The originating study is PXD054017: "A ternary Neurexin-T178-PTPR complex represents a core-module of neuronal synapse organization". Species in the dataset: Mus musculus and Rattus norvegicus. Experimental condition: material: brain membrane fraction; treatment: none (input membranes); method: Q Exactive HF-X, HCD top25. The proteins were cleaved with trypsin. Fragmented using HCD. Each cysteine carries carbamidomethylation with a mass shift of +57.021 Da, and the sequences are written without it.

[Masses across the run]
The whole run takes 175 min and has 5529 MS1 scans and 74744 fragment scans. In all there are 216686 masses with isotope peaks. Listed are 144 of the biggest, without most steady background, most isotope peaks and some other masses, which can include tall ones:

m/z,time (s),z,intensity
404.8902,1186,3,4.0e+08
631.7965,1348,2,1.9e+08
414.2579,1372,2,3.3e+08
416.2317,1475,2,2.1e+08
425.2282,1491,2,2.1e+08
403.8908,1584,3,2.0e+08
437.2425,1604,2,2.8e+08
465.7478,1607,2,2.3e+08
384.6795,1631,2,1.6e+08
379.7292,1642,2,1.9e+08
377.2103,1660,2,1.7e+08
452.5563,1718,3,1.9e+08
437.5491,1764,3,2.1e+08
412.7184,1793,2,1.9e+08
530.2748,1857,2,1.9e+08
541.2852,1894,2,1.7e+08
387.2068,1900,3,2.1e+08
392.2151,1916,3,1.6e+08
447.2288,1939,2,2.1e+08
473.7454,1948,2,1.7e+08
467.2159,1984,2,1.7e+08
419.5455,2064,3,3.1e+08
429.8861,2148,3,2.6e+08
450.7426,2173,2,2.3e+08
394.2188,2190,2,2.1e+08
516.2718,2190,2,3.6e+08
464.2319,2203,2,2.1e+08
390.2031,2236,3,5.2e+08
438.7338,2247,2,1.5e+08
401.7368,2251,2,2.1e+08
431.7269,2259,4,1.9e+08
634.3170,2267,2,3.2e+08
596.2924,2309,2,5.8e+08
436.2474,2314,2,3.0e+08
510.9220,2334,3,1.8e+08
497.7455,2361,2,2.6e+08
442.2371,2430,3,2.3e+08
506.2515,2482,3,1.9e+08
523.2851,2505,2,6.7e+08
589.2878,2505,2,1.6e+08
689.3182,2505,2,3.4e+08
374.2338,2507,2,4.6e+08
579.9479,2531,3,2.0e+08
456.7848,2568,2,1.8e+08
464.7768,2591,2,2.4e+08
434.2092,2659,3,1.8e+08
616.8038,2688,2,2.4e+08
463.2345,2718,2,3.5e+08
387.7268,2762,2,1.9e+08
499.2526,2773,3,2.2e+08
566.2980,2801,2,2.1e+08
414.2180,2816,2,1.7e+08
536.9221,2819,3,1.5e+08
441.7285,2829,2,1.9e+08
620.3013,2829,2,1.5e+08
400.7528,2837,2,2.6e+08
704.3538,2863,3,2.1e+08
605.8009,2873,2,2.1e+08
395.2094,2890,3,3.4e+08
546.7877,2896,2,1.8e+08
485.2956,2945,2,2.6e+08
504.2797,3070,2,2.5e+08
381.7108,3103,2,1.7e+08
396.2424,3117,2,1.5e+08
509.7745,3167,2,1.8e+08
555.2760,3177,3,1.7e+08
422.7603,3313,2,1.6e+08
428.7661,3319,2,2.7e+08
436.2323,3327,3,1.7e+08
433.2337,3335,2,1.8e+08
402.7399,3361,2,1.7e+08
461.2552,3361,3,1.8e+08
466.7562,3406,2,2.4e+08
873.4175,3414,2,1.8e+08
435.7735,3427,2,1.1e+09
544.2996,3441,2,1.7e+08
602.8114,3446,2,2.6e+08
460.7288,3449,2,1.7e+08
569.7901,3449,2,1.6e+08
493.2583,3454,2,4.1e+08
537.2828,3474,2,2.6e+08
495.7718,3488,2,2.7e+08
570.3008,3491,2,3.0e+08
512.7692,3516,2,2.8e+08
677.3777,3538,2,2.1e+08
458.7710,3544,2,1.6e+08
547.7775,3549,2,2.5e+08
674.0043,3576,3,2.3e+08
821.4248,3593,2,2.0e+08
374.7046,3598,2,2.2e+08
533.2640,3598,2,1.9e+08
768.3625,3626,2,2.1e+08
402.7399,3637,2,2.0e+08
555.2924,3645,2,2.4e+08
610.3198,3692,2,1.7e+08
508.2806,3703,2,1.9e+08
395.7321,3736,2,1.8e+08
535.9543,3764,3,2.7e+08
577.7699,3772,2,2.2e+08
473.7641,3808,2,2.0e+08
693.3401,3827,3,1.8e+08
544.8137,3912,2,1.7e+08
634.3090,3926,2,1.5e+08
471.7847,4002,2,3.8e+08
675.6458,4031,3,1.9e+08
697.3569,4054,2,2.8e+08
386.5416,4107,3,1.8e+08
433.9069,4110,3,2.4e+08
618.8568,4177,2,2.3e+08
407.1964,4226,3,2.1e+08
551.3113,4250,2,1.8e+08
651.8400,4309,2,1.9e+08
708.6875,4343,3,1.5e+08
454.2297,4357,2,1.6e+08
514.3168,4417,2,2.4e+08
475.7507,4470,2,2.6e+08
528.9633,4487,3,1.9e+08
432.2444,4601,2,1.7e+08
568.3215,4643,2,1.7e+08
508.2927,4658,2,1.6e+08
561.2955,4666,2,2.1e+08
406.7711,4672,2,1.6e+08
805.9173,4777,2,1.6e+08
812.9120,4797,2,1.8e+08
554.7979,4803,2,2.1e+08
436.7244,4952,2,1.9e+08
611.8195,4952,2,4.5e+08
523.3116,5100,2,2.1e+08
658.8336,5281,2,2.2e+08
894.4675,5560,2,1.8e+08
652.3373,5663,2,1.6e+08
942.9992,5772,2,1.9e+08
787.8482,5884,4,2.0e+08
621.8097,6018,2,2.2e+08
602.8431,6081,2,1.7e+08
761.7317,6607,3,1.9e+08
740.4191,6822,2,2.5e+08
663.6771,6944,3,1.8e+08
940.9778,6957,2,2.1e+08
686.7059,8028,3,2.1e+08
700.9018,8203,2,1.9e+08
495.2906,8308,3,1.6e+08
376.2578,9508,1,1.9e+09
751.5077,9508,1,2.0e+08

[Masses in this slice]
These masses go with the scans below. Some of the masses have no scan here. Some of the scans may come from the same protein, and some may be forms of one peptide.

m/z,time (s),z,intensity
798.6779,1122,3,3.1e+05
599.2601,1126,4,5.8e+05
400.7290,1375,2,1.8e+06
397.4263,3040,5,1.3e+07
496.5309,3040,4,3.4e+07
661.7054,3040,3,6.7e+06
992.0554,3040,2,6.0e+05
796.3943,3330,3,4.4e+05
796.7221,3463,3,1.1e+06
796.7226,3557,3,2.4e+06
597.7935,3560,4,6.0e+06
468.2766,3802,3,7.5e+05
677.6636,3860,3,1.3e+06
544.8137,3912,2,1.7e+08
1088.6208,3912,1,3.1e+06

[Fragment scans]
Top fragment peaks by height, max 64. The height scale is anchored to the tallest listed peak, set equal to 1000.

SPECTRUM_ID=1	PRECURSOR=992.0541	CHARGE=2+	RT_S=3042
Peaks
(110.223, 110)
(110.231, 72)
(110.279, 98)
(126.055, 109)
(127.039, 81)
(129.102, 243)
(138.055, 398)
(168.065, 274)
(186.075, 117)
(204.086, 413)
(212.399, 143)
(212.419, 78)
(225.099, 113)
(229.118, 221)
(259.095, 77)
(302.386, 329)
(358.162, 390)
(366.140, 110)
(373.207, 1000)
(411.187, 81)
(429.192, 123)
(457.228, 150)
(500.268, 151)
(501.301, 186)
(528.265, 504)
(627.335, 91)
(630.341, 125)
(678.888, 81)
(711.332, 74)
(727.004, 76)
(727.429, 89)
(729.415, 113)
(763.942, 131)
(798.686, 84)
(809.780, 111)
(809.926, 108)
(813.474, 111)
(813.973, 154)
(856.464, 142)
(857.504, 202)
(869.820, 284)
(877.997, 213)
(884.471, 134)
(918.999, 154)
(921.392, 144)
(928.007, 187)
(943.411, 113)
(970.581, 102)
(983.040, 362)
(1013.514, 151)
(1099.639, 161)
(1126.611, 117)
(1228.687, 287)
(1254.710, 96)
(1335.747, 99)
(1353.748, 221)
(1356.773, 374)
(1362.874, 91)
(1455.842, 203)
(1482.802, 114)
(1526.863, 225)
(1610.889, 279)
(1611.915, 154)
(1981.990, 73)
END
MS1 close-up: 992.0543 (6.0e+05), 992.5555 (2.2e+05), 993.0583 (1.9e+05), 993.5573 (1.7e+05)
Identified fragments: y3+ +PEK at 373.21, y4+ +K at 501.30, y5+ +E at 630.34, y6+ +V at 729.42, y7+ +K at 857.50, y8+ +I at 970.58, y9+ +E at 1099.64, y10+ +E at 1228.69, y11+ +K at 1356.77, y11++ at 678.89, y12+ +V at 1455.84, y13+ +A at 1526.86, y13++ at 763.94, y14++ +V at 813.47, y15++ +E at 878.00, b2+ +VE at 229.12, b3+ +E at 358.16, b4+ +V at 457.23, b5+ +A at 528.27, b6+ +V at 627.34, b8+ +KE at 884.47, b9+ +E at 1013.51, b10+ +I at 1126.61, b12+ +KV at 1353.75, b13+ +E at 1482.80, b14+ +K at 1610.89, b16++ +PE at 919.00, y1-H2O+ at 129.10, b12-H2O+ at 1335.75, a5+ at 500.27, a8+ at 856.46, p-H2O++ at 983.04, internal EE at 259.10, internal EEVA at 429.19, y14++ iso1 at 813.97, b14+ iso1 at 1611.92
Peptide: VEEVAVKEEIKVEKPEK (confident, 99%)
Source protein: Neurofilament medium polypeptide (Nefm, P08553)

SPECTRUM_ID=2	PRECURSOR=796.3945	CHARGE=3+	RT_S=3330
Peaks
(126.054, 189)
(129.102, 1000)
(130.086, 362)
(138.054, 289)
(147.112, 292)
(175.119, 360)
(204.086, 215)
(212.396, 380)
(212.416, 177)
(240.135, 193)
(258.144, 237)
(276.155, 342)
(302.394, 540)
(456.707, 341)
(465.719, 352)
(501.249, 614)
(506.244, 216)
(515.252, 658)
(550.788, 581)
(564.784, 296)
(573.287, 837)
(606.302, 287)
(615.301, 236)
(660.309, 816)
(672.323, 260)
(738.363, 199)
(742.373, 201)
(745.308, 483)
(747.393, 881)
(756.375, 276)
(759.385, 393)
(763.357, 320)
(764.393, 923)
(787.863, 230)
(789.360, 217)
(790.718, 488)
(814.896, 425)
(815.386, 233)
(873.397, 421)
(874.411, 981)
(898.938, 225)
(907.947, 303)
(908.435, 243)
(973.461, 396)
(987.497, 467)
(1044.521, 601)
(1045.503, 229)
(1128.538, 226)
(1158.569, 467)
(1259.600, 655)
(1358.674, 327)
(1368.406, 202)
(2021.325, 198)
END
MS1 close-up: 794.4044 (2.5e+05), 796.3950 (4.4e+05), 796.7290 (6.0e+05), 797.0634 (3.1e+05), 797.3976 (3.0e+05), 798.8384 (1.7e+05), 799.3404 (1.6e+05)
Identified fragments: y1+ +K at 147.11, y2+ +E at 276.16, y5+ +PAE at 573.29, y6+ +S at 660.31, y7+ +V at 759.39, y8+ +D at 874.41, y9+ +L at 987.50, y10+ +G at 1044.52, y11+ +N at 1158.57, y12+ +T at 1259.60, y13+ +V at 1358.67, b7+ at 745.31, b8+ +K at 873.40, b9++ +G at 465.72, b10++ +V at 515.25, b11+ +V at 1128.54, b11++ at 564.78, b12++ +T at 615.30, b13++ +N at 672.32, b16++ +GLD at 814.90, b18++ +VS at 907.95, y1-H2O+ at 129.10, y1-NH3+ at 130.09, y2-H2O+ at 258.14, y7-NH3+ at 742.37, b9-H2O++ at 456.71, b10-H2O++ at 506.24, b12-H2O++ at 606.30, b18-H2O++ at 898.94, p-NH3+++ at 790.72, b16++ iso1 at 815.39, b18++ iso1 at 908.44
Peptide: GSGREEEKGVVTNGLDVSPAEEK (confident, 99%)
Source protein: Neurofilament medium polypeptide (Nefm, P08553)

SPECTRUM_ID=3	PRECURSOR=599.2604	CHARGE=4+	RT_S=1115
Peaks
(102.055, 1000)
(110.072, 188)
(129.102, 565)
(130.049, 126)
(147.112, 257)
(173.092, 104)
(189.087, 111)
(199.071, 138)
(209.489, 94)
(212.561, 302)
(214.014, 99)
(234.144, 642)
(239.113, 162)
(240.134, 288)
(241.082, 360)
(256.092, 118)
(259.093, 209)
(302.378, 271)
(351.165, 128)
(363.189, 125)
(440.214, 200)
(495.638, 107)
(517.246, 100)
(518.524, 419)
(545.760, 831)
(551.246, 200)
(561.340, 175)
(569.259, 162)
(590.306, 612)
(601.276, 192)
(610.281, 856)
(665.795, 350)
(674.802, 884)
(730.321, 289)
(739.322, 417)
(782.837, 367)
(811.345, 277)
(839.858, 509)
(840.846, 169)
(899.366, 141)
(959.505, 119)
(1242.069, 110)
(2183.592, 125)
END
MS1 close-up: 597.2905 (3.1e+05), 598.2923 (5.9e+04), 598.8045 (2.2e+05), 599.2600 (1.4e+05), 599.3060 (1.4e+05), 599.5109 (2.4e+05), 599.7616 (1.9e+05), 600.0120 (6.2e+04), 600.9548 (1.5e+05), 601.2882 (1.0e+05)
Identified fragments: y1+ +K at 147.11, y2+ +S at 234.14, y3+ +E at 363.19, y9++ at 517.25, y10++ +G at 545.76, y11++ +E at 610.28, y12++ +E at 674.80, y13++ +E at 739.32, y14++ +S at 782.84, y15++ +G at 811.35, y16++ +G at 839.86, y1-H2O+ at 129.10, y3-H2O++ at 173.09, y11-H2O++ at 601.28, y12-H2O++ at 665.80, y13-H2O++ at 730.32, b2-H2O+ at 240.13, b4-H2O+ at 440.21, b5-H2O+ at 569.26, b9-H2O+ at 899.37, a1+ at 102.06, internal EE-H2O at 241.08, internal EE at 259.09
Peptide: EKAEEEGGSEEEGSDRSPQESK (confident, 99%)
Source protein: Neurofilament medium polypeptide (Nefm, P08553)

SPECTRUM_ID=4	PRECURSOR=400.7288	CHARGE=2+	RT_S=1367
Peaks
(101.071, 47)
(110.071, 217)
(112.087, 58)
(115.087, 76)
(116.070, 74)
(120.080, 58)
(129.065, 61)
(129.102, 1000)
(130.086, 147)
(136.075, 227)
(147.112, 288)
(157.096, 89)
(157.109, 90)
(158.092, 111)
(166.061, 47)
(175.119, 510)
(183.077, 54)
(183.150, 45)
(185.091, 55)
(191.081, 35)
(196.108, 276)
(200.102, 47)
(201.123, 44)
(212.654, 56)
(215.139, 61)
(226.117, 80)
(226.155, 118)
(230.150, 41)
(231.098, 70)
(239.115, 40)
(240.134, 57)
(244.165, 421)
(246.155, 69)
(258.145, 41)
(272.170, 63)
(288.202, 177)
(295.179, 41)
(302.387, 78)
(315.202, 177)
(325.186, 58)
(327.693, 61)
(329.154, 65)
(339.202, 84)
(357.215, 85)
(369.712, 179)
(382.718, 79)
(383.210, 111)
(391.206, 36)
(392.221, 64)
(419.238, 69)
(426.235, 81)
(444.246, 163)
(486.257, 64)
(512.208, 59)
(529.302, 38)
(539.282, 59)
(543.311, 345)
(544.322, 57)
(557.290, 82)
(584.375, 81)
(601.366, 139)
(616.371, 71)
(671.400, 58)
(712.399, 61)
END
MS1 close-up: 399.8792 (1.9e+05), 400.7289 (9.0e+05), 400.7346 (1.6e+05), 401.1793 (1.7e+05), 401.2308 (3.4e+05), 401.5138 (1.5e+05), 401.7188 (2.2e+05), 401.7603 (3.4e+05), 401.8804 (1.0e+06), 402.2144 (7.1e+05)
Identified fragments: y1+ +K at 147.11, y2+ +P at 244.17, y3+ +A at 315.20, y4+ +E at 444.25, y5+ +V at 543.31, y6+ +K at 671.40, b2+ +[Formyl]-TK at 258.15, b3+ +V at 357.22, b4+ +E at 486.26, b5+ +A at 557.29, y1-H2O+ at 129.10, y1-NH3+ at 130.09, y2-H2O+ at 226.16, y4-H2O+ at 426.24, y6-NH3++ at 327.69, b2-H2O+ at 240.13, b3-H2O+ at 339.20, b5-H2O+ at 539.28, a2+ at 230.15, a5+ at 529.30, p-NH3++ at 392.22, y5+ iso1 at 544.32
Peptide: [Formyl]-TKVEAPK (leaning, 80%); alternatively T[Formyl]KVEAPK (doubtful, 5%)
Same sequence; the site is what is uncertain.
Source protein: Neurofilament medium polypeptide (Nefm, P08553)

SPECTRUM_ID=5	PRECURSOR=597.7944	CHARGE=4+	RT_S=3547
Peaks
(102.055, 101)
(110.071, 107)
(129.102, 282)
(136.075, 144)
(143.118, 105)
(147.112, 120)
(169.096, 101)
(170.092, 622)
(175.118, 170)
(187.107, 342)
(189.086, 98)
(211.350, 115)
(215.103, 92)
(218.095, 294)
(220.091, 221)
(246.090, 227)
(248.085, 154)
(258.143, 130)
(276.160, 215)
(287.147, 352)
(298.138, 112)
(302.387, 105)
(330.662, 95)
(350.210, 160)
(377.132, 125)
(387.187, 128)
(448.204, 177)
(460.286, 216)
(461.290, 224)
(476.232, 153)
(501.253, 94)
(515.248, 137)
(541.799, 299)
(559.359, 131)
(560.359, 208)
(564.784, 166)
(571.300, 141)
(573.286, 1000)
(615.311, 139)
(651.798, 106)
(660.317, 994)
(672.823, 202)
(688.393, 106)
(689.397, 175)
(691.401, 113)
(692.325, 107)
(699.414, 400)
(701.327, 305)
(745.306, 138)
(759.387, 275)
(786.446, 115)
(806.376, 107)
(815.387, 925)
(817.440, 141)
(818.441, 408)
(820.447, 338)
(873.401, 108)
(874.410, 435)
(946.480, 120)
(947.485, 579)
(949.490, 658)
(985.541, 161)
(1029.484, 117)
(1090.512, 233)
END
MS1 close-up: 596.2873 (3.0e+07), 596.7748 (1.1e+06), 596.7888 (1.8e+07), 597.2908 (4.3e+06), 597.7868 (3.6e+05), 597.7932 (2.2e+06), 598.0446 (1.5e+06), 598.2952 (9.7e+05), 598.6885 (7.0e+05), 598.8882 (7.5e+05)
Identified fragments: y1+ +K at 147.11, y4+ +AEE at 476.23, y5+ +P at 573.29, y5++ at 287.15, y6+ +S at 660.32, y6++ at 330.66, y7+ +V at 759.39, y8+ +D at 874.41, b7+ at 745.31, b8+ +K at 873.40, b10+ +GV at 1029.48, b10++ at 515.25, b11++ +V at 564.78, b12++ +T at 615.31, b13++ +N[Deamidated] at 672.82, b14++ +G at 701.33, b16++ +LD at 815.39, y1-H2O+ at 129.10, y2-H2O+ at 258.14, y3-H2O+ at 387.19, b14-H2O++ at 692.33, b16-H2O++ at 806.38, internal PA at 169.10, internal VS at 187.11, internal DV at 215.10, internal PAE at 298.14, imm(E) at 102.06
Peptide: GSGREEEKGVVTN[Deamidated]GLDVSPAEEK (tentative, 40%)
Source protein: Neurofilament medium polypeptide (Nefm, P08553), if the peptide is right

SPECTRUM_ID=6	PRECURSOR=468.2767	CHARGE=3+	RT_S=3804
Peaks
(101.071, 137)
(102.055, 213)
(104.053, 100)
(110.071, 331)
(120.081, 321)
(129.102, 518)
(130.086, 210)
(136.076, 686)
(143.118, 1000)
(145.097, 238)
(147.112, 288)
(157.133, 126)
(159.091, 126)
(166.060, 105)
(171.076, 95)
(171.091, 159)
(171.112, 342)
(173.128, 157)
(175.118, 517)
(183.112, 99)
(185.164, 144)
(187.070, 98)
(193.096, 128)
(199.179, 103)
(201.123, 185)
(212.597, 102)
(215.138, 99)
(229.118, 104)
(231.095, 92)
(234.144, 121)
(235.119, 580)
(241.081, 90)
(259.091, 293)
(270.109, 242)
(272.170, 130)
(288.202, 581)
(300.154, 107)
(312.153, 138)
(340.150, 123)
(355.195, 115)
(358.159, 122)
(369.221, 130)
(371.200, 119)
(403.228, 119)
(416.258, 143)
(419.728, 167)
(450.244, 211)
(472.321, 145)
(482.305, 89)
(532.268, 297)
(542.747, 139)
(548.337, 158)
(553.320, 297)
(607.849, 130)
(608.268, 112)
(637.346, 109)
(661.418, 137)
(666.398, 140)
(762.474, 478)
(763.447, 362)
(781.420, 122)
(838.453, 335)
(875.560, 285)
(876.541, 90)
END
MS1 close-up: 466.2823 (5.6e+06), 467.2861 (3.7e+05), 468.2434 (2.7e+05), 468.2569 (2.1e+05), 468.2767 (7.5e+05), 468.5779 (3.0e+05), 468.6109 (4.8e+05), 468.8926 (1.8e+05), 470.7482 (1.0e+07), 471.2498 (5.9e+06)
Identified fragments: y1+ +K at 147.11, y5+ at 548.34, y6+ +I at 661.42, y7+ +T at 762.47, y8+ +I at 875.56, y12++ at 666.40, b2+ +AV at 171.11, b3+ +E at 300.15, y1-H2O+ at 129.10, y1-NH3+ at 130.09, y11-H2O++ at 607.85, a2+ at 143.12, internal VEE-H2O at 340.15, internal VEE at 358.16, imm(E) at 102.06
Peptide: AVEEVITISKSVK (fairly confident, 95%)
Source protein: Neurofilament medium polypeptide (Nefm, P08553)

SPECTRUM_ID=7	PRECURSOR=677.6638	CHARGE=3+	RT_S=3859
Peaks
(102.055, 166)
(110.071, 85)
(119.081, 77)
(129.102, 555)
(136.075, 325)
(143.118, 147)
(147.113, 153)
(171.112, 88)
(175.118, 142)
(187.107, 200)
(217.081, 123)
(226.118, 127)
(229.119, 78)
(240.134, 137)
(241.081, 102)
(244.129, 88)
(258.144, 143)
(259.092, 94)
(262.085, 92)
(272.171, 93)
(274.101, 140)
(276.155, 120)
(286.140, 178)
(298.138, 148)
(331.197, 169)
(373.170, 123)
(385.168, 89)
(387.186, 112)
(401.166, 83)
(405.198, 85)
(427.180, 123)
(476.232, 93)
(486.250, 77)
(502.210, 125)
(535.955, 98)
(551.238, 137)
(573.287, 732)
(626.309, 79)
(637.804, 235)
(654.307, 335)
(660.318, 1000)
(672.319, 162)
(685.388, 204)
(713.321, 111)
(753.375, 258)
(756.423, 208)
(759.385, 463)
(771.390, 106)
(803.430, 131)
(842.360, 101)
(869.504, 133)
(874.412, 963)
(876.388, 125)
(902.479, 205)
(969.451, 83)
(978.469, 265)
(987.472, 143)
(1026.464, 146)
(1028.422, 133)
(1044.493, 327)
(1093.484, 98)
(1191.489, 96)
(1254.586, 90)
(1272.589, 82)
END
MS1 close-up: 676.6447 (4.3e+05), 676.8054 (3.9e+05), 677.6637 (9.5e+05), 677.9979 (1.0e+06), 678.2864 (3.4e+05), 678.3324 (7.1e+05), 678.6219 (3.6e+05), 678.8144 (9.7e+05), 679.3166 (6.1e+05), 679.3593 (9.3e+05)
Relative to scan 2, the neutral mass is about 356.19 Da lighter. Recurring here: that scan's y1+, y2+, y5+, y6+, y7+ and y8+.
Identified fragments: y1+ +K at 147.11, y2+ +E at 276.16, y3+ +E at 405.20, y4+ +A at 476.23, y5+ +P at 573.29, y6+ +S at 660.32, y7+ +V at 759.39, y8+ +D at 874.41, b2+ +EE at 259.09, b6+ at 672.32, b7+ +V at 771.39, b9+ +TN[Deamidated] at 987.47, b10+ +G at 1044.49, b12+ +LD at 1272.59, y1-H2O+ at 129.10, y2-H2O+ at 258.14, y3-H2O+ at 387.19, b2-H2O+ at 241.08, b6-H2O+ at 654.31, b7-H2O+ at 753.38, b9-H2O+ at 969.45, b10-H2O+ at 1026.46, b12-H2O+ at 1254.59, a1+ at 102.06, internal GL-CO at 143.12, internal GL at 171.11, internal VS at 187.11, internal TN[Deamidated] at 217.08, internal LD at 229.12, internal TN[Deamidated]G at 274.10, internal N[Deamidated]GL at 286.14, internal PAE at 298.14, internal VTN[Deamidated]G at 373.17, internal SPAE at 385.17, internal N[Deamidated]GLD at 401.17, internal PAEE at 427.18
Peptide: EEEKGVVTN[Deamidated]GLDVSPAEEK (fairly confident, 90%)
Source protein: Neurofilament medium polypeptide (Nefm, P08553)

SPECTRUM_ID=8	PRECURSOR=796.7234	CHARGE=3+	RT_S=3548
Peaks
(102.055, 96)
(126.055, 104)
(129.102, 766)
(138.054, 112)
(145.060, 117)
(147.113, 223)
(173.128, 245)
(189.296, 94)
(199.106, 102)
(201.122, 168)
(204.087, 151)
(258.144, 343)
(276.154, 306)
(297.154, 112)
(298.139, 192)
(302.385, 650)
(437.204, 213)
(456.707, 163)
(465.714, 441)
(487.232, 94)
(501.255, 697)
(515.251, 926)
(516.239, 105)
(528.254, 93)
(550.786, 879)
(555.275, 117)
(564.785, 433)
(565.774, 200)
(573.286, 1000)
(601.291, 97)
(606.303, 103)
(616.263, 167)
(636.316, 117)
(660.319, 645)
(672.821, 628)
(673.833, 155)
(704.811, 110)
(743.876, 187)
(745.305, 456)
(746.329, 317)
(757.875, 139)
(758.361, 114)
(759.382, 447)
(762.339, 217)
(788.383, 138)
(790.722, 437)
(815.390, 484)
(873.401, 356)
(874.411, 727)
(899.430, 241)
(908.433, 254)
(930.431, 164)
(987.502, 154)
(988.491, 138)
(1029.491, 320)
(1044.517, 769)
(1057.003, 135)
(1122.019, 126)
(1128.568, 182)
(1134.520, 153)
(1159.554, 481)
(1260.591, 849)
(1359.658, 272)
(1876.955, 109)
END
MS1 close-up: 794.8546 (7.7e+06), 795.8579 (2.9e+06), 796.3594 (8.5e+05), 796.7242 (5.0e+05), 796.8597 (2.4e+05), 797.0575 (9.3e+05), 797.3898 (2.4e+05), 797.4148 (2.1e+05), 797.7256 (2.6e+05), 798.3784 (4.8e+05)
Relative to scan 2, the neutral mass is about 0.99 Da heavier. Recurring here: scan 2's y1+, y2+, y5+, y6+, y7+, y8+, y9+ and y10+. Moved by the same mass, divided by the ion's charge: that scan's b13++ to 672.82, b16++ to 815.39, b18++ to 908.43, y11+ to 1159.55, y12+ to 1260.59.
Identified fragments: y1+ +K at 147.11, y2+ +E at 276.15, y5+ +PAE at 573.29, y6+ +S at 660.32, y7+ +V at 759.38, y8+ +D at 874.41, y9+ +L at 987.50, y10+ +G at 1044.52, y11+ +N[Deamidated] at 1159.55, y12+ +T at 1260.59, y13+ +V at 1359.66, b2+ +GS at 145.06, b5+ +GRE at 487.23, b6+ +E at 616.26, b7+ +E at 745.31, b8+ +K at 873.40, b8++ at 437.20, b9+ +G at 930.43, b9++ at 465.71, b10+ +V at 1029.49, b10++ at 515.25, b11+ +V at 1128.57, b11++ at 564.79, b13++ +TN[Deamidated] at 672.82, b15++ +GL at 757.88, b16++ +D at 815.39, b18++ +VS at 908.43, b21++ +PAE at 1057.00, y1-H2O+ at 129.10, y2-H2O+ at 258.14, y5-H2O+ at 555.28, b9-H2O++ at 456.71, b12-H2O++ at 606.30, b18-H2O++ at 899.43, p-H2O+++ at 790.72, internal VT-CO at 173.13, internal VT at 201.12, internal PAE at 298.14, imm(E) at 102.06, y9+ iso1 at 988.49
Peptide: GSGREEEKGVVTN[Deamidated]GLDVSPAEEK (confident, 99%)
Source protein: Neurofilament medium polypeptide (Nefm, P08553)

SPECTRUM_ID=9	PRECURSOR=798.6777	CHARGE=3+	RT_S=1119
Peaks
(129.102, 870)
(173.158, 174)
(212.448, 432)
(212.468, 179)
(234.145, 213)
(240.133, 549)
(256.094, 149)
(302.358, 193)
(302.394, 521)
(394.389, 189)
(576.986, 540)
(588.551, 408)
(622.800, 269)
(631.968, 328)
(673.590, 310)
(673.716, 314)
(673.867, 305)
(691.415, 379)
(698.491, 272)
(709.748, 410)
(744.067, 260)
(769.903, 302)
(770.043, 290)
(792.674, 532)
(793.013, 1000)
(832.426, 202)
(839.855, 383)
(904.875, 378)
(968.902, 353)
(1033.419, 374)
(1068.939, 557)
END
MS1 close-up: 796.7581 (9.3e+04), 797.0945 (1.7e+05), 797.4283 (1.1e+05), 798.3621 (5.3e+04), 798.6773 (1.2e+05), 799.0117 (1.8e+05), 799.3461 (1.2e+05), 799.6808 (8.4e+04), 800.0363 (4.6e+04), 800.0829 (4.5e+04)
Identified fragments: y2+ +SK at 234.15, y16++ at 839.86, y18++ +EE at 968.90, y19++ +E at 1033.42, y20++ +A at 1068.94, y1-H2O+ at 129.10, b2-H2O+ at 240.13, p-H2O+++ at 792.67, p-H2O+++ iso1 at 793.01
Peptide: EKAEEEGGSEEEGSDRSPQESK (tentative, 60%)
Source protein: Neurofilament medium polypeptide (Nefm, P08553), if the peptide is right

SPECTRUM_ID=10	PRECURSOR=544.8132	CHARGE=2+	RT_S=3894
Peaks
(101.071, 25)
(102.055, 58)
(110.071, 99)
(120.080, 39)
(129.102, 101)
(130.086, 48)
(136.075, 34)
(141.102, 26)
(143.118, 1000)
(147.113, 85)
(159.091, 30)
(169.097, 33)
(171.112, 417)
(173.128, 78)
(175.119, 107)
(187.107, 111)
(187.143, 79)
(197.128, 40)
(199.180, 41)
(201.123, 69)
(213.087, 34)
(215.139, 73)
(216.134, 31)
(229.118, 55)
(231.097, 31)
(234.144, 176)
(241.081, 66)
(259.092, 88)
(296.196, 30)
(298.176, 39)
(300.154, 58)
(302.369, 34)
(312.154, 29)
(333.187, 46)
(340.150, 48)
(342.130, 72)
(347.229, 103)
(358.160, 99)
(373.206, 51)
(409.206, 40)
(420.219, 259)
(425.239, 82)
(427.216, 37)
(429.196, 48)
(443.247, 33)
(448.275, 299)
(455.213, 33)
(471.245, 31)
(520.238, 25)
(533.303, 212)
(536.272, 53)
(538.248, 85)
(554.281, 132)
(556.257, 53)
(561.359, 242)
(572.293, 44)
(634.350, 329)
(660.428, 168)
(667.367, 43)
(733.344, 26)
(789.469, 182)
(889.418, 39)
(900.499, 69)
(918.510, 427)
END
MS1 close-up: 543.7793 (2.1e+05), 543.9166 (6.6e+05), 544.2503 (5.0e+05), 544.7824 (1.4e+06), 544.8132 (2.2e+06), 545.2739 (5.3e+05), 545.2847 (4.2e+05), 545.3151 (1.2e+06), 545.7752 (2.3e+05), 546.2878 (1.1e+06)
Against scan 6, the neutral mass is about 314.20 Da lighter. Shared peaks include that scan's b2+, b3+ and y1+. Shifted by that mass: scan 6's y5+ to 234.14 (y2+ here), y6+ to 347.23 (y3+ here), y7+ to 448.28 (y4+ here), y8+ to 561.36 (y5+ here).
Identified fragments: y1+ +K at 147.11, y2+ +S at 234.14, y3+ +I at 347.23, y4+ +T at 448.28, y5+ +I at 561.36, y6+ +V at 660.43, y7+ +E at 789.47, y8+ +E at 918.51, b2+ +AV at 171.11, b3+ +E at 300.15, b4+ +E at 429.20, y1-H2O+ at 129.10, y1-NH3+ at 130.09, y2-H2O+ at 216.13, y8-H2O+ at 900.50, a2+ at 143.12, internal IS-CO at 173.13, internal IT-CO at 187.14, internal IT-H2O at 197.13, internal IS at 201.12, internal IT at 215.14, internal VE at 229.12, internal EE-CO at 231.10, internal EE-H2O at 241.08, internal EE at 259.09, internal VEE-H2O at 340.15, internal VEE at 358.16, internal EVIT at 443.25, internal EEVI at 471.25, imm(E) at 102.06
Peptide: AVEEVITISK (confident, 99%)
Source protein: Neurofilament medium polypeptide (Nefm, P08553)

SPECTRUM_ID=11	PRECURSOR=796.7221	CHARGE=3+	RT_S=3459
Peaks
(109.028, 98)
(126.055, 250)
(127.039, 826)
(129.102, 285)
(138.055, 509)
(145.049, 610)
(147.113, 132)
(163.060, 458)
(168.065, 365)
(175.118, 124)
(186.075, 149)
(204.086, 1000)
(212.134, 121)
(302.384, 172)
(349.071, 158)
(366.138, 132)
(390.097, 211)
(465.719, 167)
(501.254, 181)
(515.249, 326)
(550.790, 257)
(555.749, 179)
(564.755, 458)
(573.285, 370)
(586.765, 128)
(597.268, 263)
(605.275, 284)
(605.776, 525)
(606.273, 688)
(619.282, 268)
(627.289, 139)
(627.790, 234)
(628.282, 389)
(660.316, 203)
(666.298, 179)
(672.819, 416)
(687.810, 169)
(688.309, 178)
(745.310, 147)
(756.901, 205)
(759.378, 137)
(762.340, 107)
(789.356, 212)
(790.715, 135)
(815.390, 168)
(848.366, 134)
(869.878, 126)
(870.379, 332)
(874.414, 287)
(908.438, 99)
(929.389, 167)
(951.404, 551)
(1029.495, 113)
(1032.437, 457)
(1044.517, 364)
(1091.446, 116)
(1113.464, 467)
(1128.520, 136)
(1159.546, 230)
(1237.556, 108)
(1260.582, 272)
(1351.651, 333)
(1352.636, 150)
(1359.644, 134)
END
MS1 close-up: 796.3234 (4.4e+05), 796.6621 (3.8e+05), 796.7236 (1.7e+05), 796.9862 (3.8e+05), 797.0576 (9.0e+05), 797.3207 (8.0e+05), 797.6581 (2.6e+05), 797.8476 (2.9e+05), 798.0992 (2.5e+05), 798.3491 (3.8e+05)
Same precursor as scan 8. The peaks in common include that scan's y5+, y6+, y7+, y8+, y10+, y11+, y12+ and y13+.
Identified fragments: y1+ +K at 147.11, y5+ at 573.29, y6+ +S at 660.32, y7+ +V at 759.38, y8+ +D at 874.41, y10+ +GL at 1044.52, y11+ +N[Deamidated] at 1159.55, y12+ +T at 1260.58, y13+ +V at 1359.64, b7+ at 745.31, b9++ +KG at 465.72, b10+ +V at 1029.50, b10++ at 515.25, b13++ +VTN[Deamidated] at 672.82, b16++ +GLD at 815.39, b18++ +VS at 908.44, y1-H2O+ at 129.10, p-H2O+++ at 790.72
Peptide: GSGREEEKGVVTN[Deamidated]GLDVSPAEEK (confident, 99%)
Source protein: Neurofilament medium polypeptide (Nefm, P08553)

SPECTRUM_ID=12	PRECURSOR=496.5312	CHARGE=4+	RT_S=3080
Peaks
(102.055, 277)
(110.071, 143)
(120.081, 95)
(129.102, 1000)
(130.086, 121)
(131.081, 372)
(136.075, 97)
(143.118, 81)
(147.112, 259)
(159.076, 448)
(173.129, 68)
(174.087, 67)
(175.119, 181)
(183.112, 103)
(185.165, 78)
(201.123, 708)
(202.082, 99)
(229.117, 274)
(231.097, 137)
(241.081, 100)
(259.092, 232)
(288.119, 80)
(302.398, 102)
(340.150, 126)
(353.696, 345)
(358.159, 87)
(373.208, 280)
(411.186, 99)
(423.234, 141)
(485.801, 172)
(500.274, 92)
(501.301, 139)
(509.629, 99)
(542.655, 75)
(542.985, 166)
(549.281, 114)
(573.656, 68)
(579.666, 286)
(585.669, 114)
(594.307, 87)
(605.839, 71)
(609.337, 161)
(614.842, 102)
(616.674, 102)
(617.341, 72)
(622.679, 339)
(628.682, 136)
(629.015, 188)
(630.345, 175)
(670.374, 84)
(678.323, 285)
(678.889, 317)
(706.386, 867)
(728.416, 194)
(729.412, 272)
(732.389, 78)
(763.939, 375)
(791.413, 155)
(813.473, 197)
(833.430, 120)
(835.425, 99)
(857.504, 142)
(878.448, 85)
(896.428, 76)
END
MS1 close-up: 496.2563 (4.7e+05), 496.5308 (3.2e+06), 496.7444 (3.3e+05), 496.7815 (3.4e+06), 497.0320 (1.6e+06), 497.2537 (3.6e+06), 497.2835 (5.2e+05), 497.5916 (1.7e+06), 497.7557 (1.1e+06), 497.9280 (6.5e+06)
Same neutral mass as scan 1, in a different charge state. Shared peaks include that scan's y3+, y4+, y5+, y6+, y7+, y11++, y13++ and y14++.
Identified fragments: y1+ +K at 147.11, y3+ +PE at 373.21, y4+ +K at 501.30, y5+ +E at 630.35, y6+ +V at 729.41, y7+ +K at 857.50, y8++ +I at 485.80, y10++ +EE at 614.84, y11++ +K at 678.89, y12++ +V at 728.42, y13++ +A at 763.94, y13+++ at 509.63, y14++ +V at 813.47, y14+++ at 542.66, y15+++ +E at 585.67, y16+++ +E at 628.68, b2+ +VE at 229.12, b3+ +E at 358.16, y1-H2O+ at 129.10, y1-NH3+ at 130.09, y10-H2O++ at 605.84, y11-NH3++ at 670.37, b3-H2O+ at 340.15, a2+ at 201.12, internal KEEI at 500.27, imm(E) at 102.06, y16+++ iso1 at 629.02
Peptide: VEEVAVKEEIKVEKPEK (confident, 99%)
Source protein: Neurofilament medium polypeptide (Nefm, P08553)

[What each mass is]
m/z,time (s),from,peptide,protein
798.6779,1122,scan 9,EKAEEEGGSEEEGSDRSPQESK (uncertain),"Nefm, if the peptide is right"
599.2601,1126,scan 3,EKAEEEGGSEEEGSDRSPQESK,Nefm
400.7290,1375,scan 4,[Formyl]-TKVEAPK (site uncertain),Nefm
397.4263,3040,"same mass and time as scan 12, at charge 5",VEEVAVKEEIKVEKPEK,Nefm
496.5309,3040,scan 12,VEEVAVKEEIKVEKPEK,Nefm
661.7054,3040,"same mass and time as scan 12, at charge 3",VEEVAVKEEIKVEKPEK,Nefm
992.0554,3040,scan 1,VEEVAVKEEIKVEKPEK,Nefm
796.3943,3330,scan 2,GSGREEEKGVVTNGLDVSPAEEK,Nefm
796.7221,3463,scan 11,GSGREEEKGVVTN[Deamidated]GLDVSPAEEK,Nefm
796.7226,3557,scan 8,GSGREEEKGVVTN[Deamidated]GLDVSPAEEK,Nefm
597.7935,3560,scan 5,GSGREEEKGVVTN[Deamidated]GLDVSPAEEK (only a guess),"Nefm, if the peptide is right"
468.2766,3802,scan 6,AVEEVITISKSVK,Nefm
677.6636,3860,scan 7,EEEKGVVTN[Deamidated]GLDVSPAEEK,Nefm
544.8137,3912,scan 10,AVEEVITISK,Nefm
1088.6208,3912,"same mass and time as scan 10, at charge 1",AVEEVITISK,Nefm

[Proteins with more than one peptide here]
- Scans 1, 2, 3, 4, 6, 7, 8, 10, 11 and 12: 7 peptides of Neurofilament medium polypeptide (Nefm, P08553). These scans cover residues 438-444, 586-602, 675-687, 707-728 and 752-774 of its 848 residues. Scans 5 and 9 may belong here too.